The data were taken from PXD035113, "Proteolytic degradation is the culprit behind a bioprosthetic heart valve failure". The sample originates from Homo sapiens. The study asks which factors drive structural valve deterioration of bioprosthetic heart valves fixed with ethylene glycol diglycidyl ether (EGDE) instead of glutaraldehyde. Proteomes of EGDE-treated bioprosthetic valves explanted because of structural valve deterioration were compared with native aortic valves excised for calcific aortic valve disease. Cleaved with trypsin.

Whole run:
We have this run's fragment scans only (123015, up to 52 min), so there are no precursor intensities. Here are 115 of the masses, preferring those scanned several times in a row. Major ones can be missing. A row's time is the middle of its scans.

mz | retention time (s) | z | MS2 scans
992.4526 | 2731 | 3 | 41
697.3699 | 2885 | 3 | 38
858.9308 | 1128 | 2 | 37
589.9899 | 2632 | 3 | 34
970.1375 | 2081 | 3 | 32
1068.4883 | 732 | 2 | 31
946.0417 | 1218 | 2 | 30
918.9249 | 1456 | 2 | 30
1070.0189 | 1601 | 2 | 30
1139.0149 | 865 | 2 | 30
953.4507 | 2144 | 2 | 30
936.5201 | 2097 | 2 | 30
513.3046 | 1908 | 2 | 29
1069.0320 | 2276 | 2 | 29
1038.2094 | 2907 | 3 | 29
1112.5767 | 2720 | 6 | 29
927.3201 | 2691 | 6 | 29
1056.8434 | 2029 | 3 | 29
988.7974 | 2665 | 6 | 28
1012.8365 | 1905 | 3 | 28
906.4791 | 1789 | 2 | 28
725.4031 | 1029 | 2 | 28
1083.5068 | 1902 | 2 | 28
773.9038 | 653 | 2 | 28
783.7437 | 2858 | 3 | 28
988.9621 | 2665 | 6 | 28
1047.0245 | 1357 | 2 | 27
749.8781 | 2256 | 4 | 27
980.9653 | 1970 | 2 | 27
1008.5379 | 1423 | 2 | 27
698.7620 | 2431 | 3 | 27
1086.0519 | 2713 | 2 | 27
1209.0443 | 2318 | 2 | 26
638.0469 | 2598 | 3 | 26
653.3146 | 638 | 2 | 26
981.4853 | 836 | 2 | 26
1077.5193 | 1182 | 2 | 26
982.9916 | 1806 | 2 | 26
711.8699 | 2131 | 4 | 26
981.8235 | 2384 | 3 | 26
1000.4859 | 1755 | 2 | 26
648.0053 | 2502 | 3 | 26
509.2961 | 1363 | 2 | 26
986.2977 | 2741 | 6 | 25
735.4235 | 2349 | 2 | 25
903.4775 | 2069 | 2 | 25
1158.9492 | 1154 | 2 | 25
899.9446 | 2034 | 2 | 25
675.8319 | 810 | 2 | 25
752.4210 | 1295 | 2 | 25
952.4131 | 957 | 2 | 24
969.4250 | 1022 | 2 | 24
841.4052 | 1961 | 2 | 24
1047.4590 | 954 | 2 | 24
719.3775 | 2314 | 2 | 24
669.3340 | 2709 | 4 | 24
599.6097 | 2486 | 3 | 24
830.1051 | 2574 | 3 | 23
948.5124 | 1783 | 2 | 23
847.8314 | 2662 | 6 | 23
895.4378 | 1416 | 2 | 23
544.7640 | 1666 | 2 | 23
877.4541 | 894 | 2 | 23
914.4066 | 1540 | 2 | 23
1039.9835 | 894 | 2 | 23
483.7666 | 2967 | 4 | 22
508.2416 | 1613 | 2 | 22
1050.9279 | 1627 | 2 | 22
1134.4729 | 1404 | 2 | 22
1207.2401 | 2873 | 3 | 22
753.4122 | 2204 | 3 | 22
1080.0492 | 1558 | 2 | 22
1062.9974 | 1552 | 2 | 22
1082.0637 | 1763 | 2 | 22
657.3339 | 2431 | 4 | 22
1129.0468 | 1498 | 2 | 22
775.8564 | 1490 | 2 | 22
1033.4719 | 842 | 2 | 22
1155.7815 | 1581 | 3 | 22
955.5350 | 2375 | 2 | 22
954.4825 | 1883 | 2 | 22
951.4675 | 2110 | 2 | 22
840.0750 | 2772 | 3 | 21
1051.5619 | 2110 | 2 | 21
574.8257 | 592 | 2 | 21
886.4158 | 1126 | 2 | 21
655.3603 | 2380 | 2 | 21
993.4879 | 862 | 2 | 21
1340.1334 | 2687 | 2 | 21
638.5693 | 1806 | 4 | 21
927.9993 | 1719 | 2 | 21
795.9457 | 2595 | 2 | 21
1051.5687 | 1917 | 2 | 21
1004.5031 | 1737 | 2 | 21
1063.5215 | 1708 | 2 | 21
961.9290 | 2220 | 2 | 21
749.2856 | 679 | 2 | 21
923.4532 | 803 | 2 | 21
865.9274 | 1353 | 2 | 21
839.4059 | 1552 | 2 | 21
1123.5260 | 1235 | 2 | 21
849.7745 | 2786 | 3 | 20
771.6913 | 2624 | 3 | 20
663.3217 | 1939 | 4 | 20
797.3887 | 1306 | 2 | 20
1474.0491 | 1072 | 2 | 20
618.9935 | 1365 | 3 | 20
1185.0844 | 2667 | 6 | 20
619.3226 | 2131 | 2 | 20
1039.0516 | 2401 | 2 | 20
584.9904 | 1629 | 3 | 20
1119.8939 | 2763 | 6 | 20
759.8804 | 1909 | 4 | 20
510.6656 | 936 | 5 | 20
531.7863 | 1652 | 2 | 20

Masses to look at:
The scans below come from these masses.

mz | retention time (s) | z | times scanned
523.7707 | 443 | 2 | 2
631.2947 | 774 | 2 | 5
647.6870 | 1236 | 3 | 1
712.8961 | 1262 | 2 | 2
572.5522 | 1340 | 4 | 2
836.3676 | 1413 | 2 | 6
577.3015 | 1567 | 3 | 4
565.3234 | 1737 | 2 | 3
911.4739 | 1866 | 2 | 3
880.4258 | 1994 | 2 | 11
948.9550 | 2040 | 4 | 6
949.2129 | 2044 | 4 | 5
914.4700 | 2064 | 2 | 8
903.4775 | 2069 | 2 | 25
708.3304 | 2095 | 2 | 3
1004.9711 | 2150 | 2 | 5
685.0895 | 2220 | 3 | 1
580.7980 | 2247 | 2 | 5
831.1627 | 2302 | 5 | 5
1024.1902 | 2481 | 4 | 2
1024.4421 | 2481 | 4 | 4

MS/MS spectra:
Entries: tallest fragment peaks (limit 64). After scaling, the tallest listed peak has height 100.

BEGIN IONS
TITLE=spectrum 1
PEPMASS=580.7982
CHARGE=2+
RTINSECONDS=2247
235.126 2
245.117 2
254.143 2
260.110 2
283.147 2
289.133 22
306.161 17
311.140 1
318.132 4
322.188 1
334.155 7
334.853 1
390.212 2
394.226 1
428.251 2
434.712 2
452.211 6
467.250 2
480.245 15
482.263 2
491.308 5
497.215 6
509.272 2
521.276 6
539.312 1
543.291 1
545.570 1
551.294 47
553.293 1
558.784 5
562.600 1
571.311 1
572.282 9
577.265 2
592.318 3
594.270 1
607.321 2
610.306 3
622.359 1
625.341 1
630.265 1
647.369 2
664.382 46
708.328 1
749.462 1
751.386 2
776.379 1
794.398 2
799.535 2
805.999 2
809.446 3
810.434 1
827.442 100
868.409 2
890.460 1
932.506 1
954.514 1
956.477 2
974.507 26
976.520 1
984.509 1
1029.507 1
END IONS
Best candidate: WFYIASAFR
ID confidence: confident, 99%
Fragment matches: 322.188 (y2), 551.294 (y5), 664.382 (y6), 827.442 (y7), 974.507 (y8), 334.155 (b2), 497.215 (b3), 610.306 (b4), 306.161 (a2), 572.282 (parent-NH3^2+), 283.147 (int FY-CO), 311.140 (int FY)

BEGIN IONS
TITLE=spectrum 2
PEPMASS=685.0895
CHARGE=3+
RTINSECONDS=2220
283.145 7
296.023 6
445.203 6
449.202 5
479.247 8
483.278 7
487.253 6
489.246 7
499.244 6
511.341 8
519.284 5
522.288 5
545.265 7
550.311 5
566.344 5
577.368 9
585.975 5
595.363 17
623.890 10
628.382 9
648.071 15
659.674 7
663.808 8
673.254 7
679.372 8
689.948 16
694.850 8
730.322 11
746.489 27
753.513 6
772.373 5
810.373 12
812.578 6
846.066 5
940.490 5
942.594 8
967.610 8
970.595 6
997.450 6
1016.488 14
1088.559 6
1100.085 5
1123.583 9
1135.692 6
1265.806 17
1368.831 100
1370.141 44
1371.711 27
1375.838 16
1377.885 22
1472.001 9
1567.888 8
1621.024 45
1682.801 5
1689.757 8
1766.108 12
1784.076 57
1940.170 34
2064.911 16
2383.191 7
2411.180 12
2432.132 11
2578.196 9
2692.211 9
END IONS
Best candidate: LGVYELLLK(cam)VRPQQLVK
ID confidence: tentative, 40%
Fragment matches: 967.610 (y8), 1265.806 (y10), 689.948 (y11^2+), 746.489 (y12^2+), 1621.024 (y13), 1784.076 (y14), 595.363 (y14^3+), 1940.170 (y16), 970.595 (y16^2+), 1135.692 (y9-NH3), 449.202 (int GVYE), 519.284 (int YELL)

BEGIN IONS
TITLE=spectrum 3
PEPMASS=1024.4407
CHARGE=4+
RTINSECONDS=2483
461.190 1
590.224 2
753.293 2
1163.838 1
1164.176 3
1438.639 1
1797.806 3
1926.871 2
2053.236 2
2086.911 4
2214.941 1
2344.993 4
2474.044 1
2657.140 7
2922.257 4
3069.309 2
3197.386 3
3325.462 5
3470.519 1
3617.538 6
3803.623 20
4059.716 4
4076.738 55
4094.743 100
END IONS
Best candidate: QYWEYQFQHQPSQEEC(cam)EGSSLSAVFEHFAMMQR
ID confidence: fairly confident, 90%
Fragment matches: 1926.871 (y17), 2086.911 (y18), 2344.993 (y20), 2657.140 (y23), 2922.257 (y25), 3197.386 (y27), 3325.462 (y28), 3617.538 (y30), 3803.623 (y31), 3470.519 (y29-H2O), 590.224 (b4-NH3), 753.293 (b5-NH3), 4094.743 (parent)

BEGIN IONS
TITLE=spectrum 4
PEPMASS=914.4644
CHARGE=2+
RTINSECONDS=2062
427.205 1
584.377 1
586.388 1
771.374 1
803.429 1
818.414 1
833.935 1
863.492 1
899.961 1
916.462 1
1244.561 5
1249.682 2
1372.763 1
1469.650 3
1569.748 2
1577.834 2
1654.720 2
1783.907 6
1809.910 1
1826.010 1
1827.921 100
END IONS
Best candidate: YSAWAESVTNLPQVIK with a sodium ion in place of a proton (+21.982 Da) (unlocalised)
ID confidence: tentative, 40%
Fragment matches: 584.377 (y5), 1249.682 (y11), 1577.834 (y14), 1244.561 (b11), 1827.921 (parent)

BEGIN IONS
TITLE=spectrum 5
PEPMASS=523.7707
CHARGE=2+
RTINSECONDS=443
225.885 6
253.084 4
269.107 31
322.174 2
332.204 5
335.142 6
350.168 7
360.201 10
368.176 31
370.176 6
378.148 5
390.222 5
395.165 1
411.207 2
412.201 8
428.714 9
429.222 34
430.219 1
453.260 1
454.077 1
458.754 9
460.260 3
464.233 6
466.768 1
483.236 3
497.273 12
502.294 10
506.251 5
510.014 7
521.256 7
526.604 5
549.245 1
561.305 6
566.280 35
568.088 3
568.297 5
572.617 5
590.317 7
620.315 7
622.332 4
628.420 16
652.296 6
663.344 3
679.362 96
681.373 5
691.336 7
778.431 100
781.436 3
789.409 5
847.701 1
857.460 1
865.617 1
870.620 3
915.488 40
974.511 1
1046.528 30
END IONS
Best candidate: not identified

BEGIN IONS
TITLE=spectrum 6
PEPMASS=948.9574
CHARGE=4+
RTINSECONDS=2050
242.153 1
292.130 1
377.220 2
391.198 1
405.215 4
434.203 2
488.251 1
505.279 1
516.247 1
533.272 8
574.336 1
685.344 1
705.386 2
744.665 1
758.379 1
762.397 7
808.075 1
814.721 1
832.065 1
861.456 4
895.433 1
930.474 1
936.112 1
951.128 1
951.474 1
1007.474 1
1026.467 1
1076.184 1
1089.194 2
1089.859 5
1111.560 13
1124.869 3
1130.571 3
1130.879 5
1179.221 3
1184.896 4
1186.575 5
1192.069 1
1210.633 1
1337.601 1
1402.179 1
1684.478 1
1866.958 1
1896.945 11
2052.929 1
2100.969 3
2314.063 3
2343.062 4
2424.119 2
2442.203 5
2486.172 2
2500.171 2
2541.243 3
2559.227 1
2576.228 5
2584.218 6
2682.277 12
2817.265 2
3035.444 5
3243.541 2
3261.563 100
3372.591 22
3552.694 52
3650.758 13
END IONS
Best candidate: AAVYQPQP(ox)HPQ(-nh3)PPPYGHC(cam)VTDSGVVYSVGMQWLK
ID confidence: doubtful, 10%
Other possibilities: AAVYQPQPHP(ox)Q(-nh3)PPPYGHC(cam)VTDSGVVYSVGMQWLK (doubtful, 10%); AAVYQPQPH(ox)PQ(-nh3)PPPYGHC(cam)VTDSGVVYSVGMQWLK (doubtful, 5%)
These differ only in where the modification sits.
Fragment matches (top candidate): 574.336 (y4), 705.386 (y5), 762.397 (y6), 861.456 (y7), 1111.560 (y9), 1210.633 (y10), 1192.069 (y21^2+), 3035.444 (y27), 3650.758 (y32), 242.153 (b3), 405.215 (b4), 533.272 (b5), 758.379 (b7), 2682.277 (b25), 930.474 (y8-H2O), 2559.227 (y23-H2O), 3243.541 (y29-NH3), 516.247 (b5-NH3), 377.220 (a4), 505.279 (a5), 391.198 (int VYQ), 488.251 (int VYQP)

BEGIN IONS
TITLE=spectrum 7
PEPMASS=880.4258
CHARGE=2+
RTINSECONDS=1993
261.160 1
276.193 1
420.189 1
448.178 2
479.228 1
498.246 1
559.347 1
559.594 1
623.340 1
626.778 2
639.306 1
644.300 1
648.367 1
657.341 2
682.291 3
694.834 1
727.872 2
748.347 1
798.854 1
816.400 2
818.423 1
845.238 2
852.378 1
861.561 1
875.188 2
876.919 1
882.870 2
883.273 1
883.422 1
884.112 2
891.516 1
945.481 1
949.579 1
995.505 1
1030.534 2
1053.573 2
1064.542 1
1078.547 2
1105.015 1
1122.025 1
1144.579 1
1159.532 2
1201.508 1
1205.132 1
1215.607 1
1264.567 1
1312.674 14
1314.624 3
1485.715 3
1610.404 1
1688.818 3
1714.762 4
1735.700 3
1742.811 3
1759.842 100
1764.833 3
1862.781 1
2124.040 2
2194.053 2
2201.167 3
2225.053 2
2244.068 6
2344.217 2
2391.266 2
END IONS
Best candidate: AGFGDPHGEFWLGLEK
ID confidence: fairly confident, 90%
Fragment matches: 559.347 (y5), 1078.547 (y9), 1215.607 (y10), 1312.674 (y11), 816.400 (y14^2+), 1688.818 (y15), 448.178 (b5), 682.291 (b7), 1201.508 (b11), 420.189 (a5), 1759.842 (parent)

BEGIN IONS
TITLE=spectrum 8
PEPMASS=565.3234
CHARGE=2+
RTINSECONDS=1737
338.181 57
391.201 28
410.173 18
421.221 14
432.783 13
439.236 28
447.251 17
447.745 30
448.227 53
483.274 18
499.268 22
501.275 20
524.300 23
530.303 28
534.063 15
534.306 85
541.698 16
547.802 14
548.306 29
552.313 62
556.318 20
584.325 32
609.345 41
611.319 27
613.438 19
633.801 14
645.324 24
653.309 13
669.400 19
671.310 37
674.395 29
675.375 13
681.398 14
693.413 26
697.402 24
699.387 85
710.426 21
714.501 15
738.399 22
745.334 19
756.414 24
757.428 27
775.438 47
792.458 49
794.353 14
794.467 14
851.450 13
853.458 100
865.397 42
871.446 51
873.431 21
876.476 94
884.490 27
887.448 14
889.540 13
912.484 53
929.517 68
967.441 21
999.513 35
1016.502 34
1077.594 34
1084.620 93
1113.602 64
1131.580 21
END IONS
Best candidate: VTHLT(-h2o)QHRR
ID confidence: doubtful, 25%
Fragment matches: 792.458 (y6), 929.517 (y7), 338.181 (b3), 534.306 (b5), 775.438 (y6-NH3), 912.484 (y7-NH3), 645.324 (b6-NH3), 556.318 (parent-H2O^2+)

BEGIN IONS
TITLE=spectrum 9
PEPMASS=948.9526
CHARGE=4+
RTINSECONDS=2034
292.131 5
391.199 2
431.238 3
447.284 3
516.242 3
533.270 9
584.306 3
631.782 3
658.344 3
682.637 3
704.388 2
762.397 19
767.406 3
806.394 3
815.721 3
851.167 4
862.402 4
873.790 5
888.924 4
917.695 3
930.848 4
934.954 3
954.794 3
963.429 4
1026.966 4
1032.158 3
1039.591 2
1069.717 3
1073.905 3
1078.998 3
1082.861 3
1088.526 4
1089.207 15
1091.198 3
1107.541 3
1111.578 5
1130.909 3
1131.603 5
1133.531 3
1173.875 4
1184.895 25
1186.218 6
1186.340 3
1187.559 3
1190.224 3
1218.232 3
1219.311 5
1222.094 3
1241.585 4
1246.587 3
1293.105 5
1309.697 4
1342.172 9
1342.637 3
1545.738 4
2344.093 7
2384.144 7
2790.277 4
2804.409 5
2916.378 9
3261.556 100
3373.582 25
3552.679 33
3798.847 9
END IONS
Best candidate: unassigned

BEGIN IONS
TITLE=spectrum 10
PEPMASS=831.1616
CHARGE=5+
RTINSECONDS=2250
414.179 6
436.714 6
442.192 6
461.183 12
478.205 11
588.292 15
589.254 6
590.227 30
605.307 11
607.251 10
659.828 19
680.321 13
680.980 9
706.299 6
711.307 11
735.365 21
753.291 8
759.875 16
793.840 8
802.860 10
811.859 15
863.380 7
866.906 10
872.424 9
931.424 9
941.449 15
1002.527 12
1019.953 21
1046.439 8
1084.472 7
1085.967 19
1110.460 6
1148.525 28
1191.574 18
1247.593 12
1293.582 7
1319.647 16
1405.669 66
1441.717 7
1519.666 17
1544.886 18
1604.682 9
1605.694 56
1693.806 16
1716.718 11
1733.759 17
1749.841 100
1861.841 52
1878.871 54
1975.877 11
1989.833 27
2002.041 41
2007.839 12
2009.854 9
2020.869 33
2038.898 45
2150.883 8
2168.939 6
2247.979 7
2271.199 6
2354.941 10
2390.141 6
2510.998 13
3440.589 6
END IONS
Best candidate: QYWEYQFQHQPSQEEC(cam)EGSSLSAVFEH(cam)FAMMQR
ID confidence: doubtful, 10%
Other possibilities: QYWEYQFQHQPSQEEC(cam)EGSSLSAVFEHFAM(cam)MQR (doubtful, 10%); QYWEYQFQHQPSQEEC(cam)EGSSLSAVFEHFAMM(cam)QR (doubtful, 5%)
These differ only in where the modification sits.
Fragment matches (top candidate): 478.205 (b3), 607.251 (b4), 811.859 (b12^2+), 2354.941 (b18), 1405.669 (y11-H2O), 1693.806 (y14-NH3), 461.183 (b3-NH3), 590.227 (b4-NH3), 753.291 (b5-NH3), 711.307 (b10-NH3^2+), 1604.682 (b12-H2O), 1605.694 (b12-NH3), 802.860 (b12-H2O^2+), 1733.759 (b13-NH3), 2150.883 (b16-H2O), 2510.998 (b20-H2O), 442.192 (int PSQE)

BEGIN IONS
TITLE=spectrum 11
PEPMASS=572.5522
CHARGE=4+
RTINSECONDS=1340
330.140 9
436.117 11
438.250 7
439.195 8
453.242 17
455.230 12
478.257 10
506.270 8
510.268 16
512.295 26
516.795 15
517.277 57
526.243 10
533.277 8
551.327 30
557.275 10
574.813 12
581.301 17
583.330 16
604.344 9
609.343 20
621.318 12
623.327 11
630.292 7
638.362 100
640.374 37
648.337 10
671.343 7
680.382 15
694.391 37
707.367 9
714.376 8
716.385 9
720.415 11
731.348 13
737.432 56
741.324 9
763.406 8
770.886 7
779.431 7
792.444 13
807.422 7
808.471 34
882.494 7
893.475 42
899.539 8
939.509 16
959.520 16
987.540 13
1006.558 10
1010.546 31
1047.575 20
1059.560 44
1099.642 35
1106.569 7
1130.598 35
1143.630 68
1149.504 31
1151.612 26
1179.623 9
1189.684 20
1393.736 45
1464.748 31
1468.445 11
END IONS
Best candidate: AEATTLHVAPQGTAMAVSTFRK
ID confidence: fairly confident, 90%
Fragment matches: 551.327 (y4), 638.362 (y5), 737.432 (y6), 808.471 (y7), 939.509 (y8), 1010.546 (y9), 1393.736 (y13), 1464.748 (y14), 714.376 (b21^3+), 720.415 (y6-NH3), 731.348 (b15-H2O^2+)

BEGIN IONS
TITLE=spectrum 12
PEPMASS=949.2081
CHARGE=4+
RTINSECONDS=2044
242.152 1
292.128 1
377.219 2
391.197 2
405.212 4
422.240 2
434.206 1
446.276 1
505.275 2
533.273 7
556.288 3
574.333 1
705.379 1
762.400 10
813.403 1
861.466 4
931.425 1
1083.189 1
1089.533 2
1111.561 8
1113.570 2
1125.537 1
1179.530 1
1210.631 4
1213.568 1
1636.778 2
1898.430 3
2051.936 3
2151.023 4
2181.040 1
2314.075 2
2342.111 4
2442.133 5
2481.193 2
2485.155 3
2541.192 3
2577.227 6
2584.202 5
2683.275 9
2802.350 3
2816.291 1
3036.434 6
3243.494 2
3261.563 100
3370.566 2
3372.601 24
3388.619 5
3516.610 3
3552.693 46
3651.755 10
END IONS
Best candidate: AAVYQPQPHPQPPPYGHC(cam)VTDSGVVYSVGMQWLK
ID confidence: fairly confident, 90%
Fragment matches: 446.276 (y3), 574.333 (y4), 705.379 (y5), 762.400 (y6), 861.466 (y7), 1111.561 (y9), 556.288 (y9^2+), 1210.631 (y10), 2577.227 (y23), 2802.350 (y25), 3036.434 (y27), 3261.563 (y29), 3552.693 (y31), 3651.755 (y32), 242.152 (b3), 405.212 (b4), 533.273 (b5), 2485.155 (b23), 2584.202 (b24), 2683.275 (b25), 3372.601 (y30-NH3), 3516.610 (b32-H2O), 377.219 (a4), 505.275 (a5), 292.128 (int YQ), 391.197 (int VYQ)

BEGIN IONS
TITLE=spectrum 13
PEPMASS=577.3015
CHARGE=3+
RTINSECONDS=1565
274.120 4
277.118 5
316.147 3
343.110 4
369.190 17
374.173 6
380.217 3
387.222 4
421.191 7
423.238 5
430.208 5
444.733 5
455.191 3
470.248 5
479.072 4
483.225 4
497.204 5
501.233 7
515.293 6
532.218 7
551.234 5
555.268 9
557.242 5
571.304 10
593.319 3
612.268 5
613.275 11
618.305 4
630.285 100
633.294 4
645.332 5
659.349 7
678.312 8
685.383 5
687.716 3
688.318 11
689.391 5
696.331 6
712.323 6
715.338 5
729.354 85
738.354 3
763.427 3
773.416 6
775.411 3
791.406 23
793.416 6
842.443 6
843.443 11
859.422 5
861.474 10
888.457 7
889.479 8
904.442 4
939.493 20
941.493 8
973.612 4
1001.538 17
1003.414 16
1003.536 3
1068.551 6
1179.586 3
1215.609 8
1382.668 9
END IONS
Best candidate: unknown

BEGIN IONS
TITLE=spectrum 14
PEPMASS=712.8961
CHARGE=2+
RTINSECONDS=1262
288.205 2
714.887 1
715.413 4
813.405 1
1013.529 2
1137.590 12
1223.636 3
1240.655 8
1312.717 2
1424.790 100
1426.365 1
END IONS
Best candidate: LAPLAEDVRGN(deam)LR
ID confidence: fairly confident, 85%
Fragment matches: 288.205 (y2), 715.413 (y6), 1240.655 (y11), 1137.590 (b11), 1223.636 (y11-NH3), 1424.790 (parent)

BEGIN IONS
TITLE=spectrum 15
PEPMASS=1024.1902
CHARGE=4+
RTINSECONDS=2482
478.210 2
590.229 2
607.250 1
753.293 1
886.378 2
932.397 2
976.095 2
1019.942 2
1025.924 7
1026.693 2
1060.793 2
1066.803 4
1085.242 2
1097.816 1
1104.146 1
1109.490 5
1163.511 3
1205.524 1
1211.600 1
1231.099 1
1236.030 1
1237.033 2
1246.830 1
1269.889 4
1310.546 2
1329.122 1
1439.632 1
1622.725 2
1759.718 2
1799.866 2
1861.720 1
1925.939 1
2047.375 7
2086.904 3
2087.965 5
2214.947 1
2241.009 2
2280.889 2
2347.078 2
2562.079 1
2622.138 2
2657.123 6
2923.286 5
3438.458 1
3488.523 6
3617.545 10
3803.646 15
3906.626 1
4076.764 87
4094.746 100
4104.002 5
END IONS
Best candidate: QYWEYQFQHQPSQEEC(cam)EGSSLSAVFEHFAM(ox)MQ(-nh3)R
ID confidence: doubtful, 10%
Other possibilities: QYWEYQFQHQPSQ(-nh3)EEC(cam)EGSSLSAVFEHFAMM(ox)QR (doubtful, 10%); QYWEYQFQHQPSQEEC(cam)EGSSLSAVFEHFAMM(ox)Q(-nh3)R (doubtful, 10%)
These differ only in where the modification sits.
Fragment matches (top candidate): 2214.947 (y19), 478.210 (b3), 607.250 (b4), 1310.546 (b9), 1622.725 (b12), 590.229 (b4-NH3), 753.293 (b5-NH3), 2280.889 (b17-NH3), 1019.942 (parent-NH3^4+), 2047.375 (parent^2+)

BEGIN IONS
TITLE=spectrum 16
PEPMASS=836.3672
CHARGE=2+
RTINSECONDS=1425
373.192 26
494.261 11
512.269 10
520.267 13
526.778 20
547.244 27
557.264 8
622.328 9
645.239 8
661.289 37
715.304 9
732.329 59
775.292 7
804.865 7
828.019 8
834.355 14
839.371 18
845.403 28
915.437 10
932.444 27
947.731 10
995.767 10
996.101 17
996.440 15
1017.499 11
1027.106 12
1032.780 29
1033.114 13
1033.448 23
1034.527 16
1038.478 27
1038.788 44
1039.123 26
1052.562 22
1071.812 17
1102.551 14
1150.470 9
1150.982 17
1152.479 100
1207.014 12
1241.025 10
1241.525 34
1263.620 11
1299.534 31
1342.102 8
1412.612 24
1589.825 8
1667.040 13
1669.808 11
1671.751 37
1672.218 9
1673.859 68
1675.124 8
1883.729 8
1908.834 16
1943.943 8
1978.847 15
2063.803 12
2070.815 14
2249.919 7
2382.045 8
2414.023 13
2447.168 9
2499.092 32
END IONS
Best candidate: C(cam)VLFPYGGC(cam)QGN(deam)GNK
ID confidence: doubtful, 35%
Other possibilities: C(cam)VLFPYGGC(cam)QGNGN(deam)K (doubtful, 5%)
These differ only in where the modification sits.
Fragment matches (top candidate): 1152.479 (y11), 1299.534 (y12), 1412.612 (y13), 373.192 (b3), 520.267 (b4)

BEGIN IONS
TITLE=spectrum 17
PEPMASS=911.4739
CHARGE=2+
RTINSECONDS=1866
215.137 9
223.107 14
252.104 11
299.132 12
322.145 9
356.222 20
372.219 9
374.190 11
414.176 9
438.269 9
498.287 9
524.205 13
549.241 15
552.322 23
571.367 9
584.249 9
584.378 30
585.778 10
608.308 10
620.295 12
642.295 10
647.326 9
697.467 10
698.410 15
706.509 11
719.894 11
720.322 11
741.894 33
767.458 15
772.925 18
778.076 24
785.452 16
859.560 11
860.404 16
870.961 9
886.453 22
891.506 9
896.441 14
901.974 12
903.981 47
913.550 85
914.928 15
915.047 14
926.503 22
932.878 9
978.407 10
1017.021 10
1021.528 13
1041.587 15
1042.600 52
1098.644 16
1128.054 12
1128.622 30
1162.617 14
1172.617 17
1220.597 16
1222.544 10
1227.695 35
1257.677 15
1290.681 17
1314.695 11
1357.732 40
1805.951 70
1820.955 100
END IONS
Best candidate: YSAW(ox)AESVTNLPQVIK
ID confidence: tentative, 40%
Fragment matches: 584.378 (y5), 697.467 (y6), 1098.644 (y10), 1227.695 (y11), 322.145 (b3), 524.205 (b4), 741.894 (y13-H2O^2+), 223.107 (a2)

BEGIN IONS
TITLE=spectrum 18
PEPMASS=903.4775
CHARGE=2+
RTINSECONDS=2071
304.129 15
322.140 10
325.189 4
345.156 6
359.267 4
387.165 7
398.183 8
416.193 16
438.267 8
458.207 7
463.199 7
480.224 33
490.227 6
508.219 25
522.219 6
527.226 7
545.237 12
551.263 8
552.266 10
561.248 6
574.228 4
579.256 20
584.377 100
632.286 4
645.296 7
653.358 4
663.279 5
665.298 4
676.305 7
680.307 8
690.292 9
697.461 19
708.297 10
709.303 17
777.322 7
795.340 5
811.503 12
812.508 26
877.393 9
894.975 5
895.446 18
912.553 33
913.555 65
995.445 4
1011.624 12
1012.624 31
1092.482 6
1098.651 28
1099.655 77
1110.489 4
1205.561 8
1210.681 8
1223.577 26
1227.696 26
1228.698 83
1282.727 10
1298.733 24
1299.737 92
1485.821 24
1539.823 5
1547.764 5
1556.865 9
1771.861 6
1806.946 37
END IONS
Best candidate: YSAWAESVTNLPQVIK
ID confidence: confident, 99%
Fragment matches: 359.267 (y3), 584.377 (y5), 697.461 (y6), 811.503 (y7), 912.553 (y8), 1011.624 (y9), 1098.651 (y10), 1227.696 (y11), 1298.733 (y12), 322.140 (b3), 508.219 (b4), 579.256 (b5), 708.297 (b6), 995.445 (b9), 304.129 (b3-H2O), 561.248 (b5-H2O), 690.292 (b6-H2O), 777.322 (b7-H2O), 480.224 (a4), 551.263 (a5), 680.307 (a6), 325.189 (int NLP), 345.156 (int SAW), 387.165 (int WAE), 416.193 (int SAWA), 458.207 (int AWAE)

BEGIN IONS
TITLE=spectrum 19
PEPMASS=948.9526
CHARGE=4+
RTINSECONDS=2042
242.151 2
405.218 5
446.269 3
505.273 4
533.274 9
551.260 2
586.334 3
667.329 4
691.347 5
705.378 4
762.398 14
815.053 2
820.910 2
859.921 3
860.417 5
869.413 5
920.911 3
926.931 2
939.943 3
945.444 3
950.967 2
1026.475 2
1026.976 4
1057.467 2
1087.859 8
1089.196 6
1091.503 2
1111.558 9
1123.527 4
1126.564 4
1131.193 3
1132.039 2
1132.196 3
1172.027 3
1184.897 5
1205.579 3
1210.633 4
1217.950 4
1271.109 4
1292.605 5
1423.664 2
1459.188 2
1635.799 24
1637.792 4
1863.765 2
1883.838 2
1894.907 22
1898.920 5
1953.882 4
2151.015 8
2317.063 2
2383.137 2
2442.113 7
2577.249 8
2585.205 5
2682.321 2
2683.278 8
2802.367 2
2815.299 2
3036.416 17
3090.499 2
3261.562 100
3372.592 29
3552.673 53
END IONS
Best candidate: no reliable match

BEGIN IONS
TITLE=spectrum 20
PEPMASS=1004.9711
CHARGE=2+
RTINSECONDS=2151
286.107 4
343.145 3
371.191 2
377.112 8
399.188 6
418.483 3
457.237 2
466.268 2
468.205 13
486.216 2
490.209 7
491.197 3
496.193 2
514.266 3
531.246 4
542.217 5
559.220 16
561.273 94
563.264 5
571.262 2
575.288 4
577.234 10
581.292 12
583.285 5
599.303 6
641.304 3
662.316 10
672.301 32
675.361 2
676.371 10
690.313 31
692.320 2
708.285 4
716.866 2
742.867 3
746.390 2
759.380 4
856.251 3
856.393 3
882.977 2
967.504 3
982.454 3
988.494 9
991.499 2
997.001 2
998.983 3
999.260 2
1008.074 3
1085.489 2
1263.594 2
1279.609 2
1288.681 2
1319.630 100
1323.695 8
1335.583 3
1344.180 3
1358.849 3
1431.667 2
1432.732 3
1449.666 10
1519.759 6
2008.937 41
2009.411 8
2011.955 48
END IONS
Best candidate: TDC(cam)LSLPSFENAIPMGEK
ID confidence: fairly confident, 90%
Fragment matches: 561.273 (y5), 988.494 (y9), 1319.630 (y12), 1432.732 (y13), 716.866 (y13^2+), 1519.759 (y14), 377.112 (b3), 490.209 (b4), 577.234 (b5), 690.313 (b6), 1335.583 (b12), 559.220 (b5-H2O), 672.301 (b6-H2O), 856.393 (b8-H2O), 1431.667 (b13-NH3), 2008.937 (parent)

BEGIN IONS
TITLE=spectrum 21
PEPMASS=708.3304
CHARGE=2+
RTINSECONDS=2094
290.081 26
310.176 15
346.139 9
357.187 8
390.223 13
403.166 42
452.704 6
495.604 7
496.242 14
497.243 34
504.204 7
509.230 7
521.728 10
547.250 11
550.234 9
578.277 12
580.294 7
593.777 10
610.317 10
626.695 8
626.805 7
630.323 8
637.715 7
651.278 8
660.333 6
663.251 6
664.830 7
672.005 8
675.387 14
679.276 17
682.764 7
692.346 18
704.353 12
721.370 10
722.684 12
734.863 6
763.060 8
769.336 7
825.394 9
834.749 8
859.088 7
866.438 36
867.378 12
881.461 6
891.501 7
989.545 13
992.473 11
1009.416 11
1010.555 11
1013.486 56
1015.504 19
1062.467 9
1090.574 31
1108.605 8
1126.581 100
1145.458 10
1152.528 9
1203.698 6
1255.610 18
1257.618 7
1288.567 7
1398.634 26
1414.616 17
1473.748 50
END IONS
Best candidate: C(cam)ELFEQLGEYK
ID confidence: confident, 99%
Fragment matches: 310.176 (y2), 496.242 (y4), 1013.486 (y8), 1126.581 (y9), 1255.610 (y10), 290.081 (b2), 403.166 (b3), 550.234 (b4), 679.276 (b5), 651.278 (a5)

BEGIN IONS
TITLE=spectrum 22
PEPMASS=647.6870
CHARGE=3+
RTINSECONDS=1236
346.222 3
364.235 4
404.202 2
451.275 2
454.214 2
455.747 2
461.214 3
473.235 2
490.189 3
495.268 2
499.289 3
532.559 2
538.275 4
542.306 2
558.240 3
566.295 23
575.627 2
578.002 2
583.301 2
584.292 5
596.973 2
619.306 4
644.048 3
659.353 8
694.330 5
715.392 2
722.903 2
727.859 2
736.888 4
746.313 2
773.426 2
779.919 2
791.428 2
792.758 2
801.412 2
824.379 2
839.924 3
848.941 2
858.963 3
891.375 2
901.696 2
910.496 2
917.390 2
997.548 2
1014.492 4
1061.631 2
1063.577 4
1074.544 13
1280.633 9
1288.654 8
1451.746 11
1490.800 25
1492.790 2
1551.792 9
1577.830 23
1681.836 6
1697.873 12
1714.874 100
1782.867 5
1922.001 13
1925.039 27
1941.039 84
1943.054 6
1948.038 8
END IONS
Best candidate: LLHSPLFHSHLENLQR
ID confidence: fairly confident, 90%
Fragment matches: 659.353 (y5), 1280.633 (y10), 1490.800 (y12), 1577.830 (y13), 1714.874 (y14), 364.235 (b3), 451.275 (b4), 736.888 (y12-H2O^2+), 1697.873 (y14-NH3), 848.941 (y14-H2O^2+), 346.222 (b3-H2O)

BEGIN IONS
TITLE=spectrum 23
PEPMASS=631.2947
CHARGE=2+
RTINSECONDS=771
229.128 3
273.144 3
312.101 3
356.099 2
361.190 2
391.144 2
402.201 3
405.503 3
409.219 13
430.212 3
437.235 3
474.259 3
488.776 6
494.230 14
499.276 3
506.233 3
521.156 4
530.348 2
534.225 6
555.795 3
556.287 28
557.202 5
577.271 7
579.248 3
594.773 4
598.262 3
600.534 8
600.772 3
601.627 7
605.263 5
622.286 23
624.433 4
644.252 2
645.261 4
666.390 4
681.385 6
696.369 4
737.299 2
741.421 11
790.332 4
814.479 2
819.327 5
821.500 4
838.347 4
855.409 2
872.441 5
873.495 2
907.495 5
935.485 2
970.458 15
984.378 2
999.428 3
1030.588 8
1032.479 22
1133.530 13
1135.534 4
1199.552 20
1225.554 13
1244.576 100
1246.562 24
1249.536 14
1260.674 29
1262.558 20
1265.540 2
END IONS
Best candidate: QTC(cam)MK(cam)FYAR
ID confidence: tentative, 45%
Other possibilities: QTC(cam)M(cam)KFYAR (doubtful, 30%)
These differ only in where the modification sits.
Fragment matches (top candidate): 409.219 (y3), 556.287 (y4), 872.441 (y6), 1032.479 (y7), 1133.530 (y8), 229.128 (y2-NH3), 855.409 (y6-NH3), 622.286 (parent-H2O^2+)

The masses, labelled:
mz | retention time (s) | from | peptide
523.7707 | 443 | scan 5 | no label
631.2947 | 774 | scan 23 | QTC(cam)MK(cam)FYAR (only a guess)
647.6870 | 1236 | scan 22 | LLHSPLFHSHLENLQR
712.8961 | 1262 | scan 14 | LAPLAEDVRGN(deam)LR
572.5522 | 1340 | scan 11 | AEATTLHVAPQGTAMAVSTFRK
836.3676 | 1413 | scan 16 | C(cam)VLFPYGGC(cam)QGN(deam)GNK (only a guess)
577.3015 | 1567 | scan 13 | no label
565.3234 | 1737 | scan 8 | VTHLT(-h2o)QHRR (only a guess)
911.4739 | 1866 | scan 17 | YSAW(ox)AESVTNLPQVIK (only a guess)
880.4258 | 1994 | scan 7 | AGFGDPHGEFWLGLEK
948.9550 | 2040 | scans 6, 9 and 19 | AAVYQPQP(ox)HPQ(-nh3)PPPYGHC(cam)VTDSGVVYSVGMQWLK (only a guess)
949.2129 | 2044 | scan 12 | AAVYQPQPHPQPPPYGHC(cam)VTDSGVVYSVGMQWLK
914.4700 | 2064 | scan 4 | YSAWAESVTNLPQVIK, carrying a sodium ion in place of a proton (+21.982 Da) at an undetermined site (only a guess)
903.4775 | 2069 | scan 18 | YSAWAESVTNLPQVIK
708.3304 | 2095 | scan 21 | C(cam)ELFEQLGEYK
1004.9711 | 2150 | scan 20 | TDC(cam)LSLPSFENAIPMGEK
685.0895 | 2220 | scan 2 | LGVYELLLK(cam)VRPQQLVK (only a guess)
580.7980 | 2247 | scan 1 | WFYIASAFR
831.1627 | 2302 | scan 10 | QYWEYQFQHQPSQEEC(cam)EGSSLSAVFEH(cam)FAMMQR (only a guess)
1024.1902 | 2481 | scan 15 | QYWEYQFQHQPSQEEC(cam)EGSSLSAVFEHFAM(ox)MQ(-nh3)R (only a guess)
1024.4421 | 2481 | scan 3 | QYWEYQFQHQPSQEEC(cam)EGSSLSAVFEHFAMMQR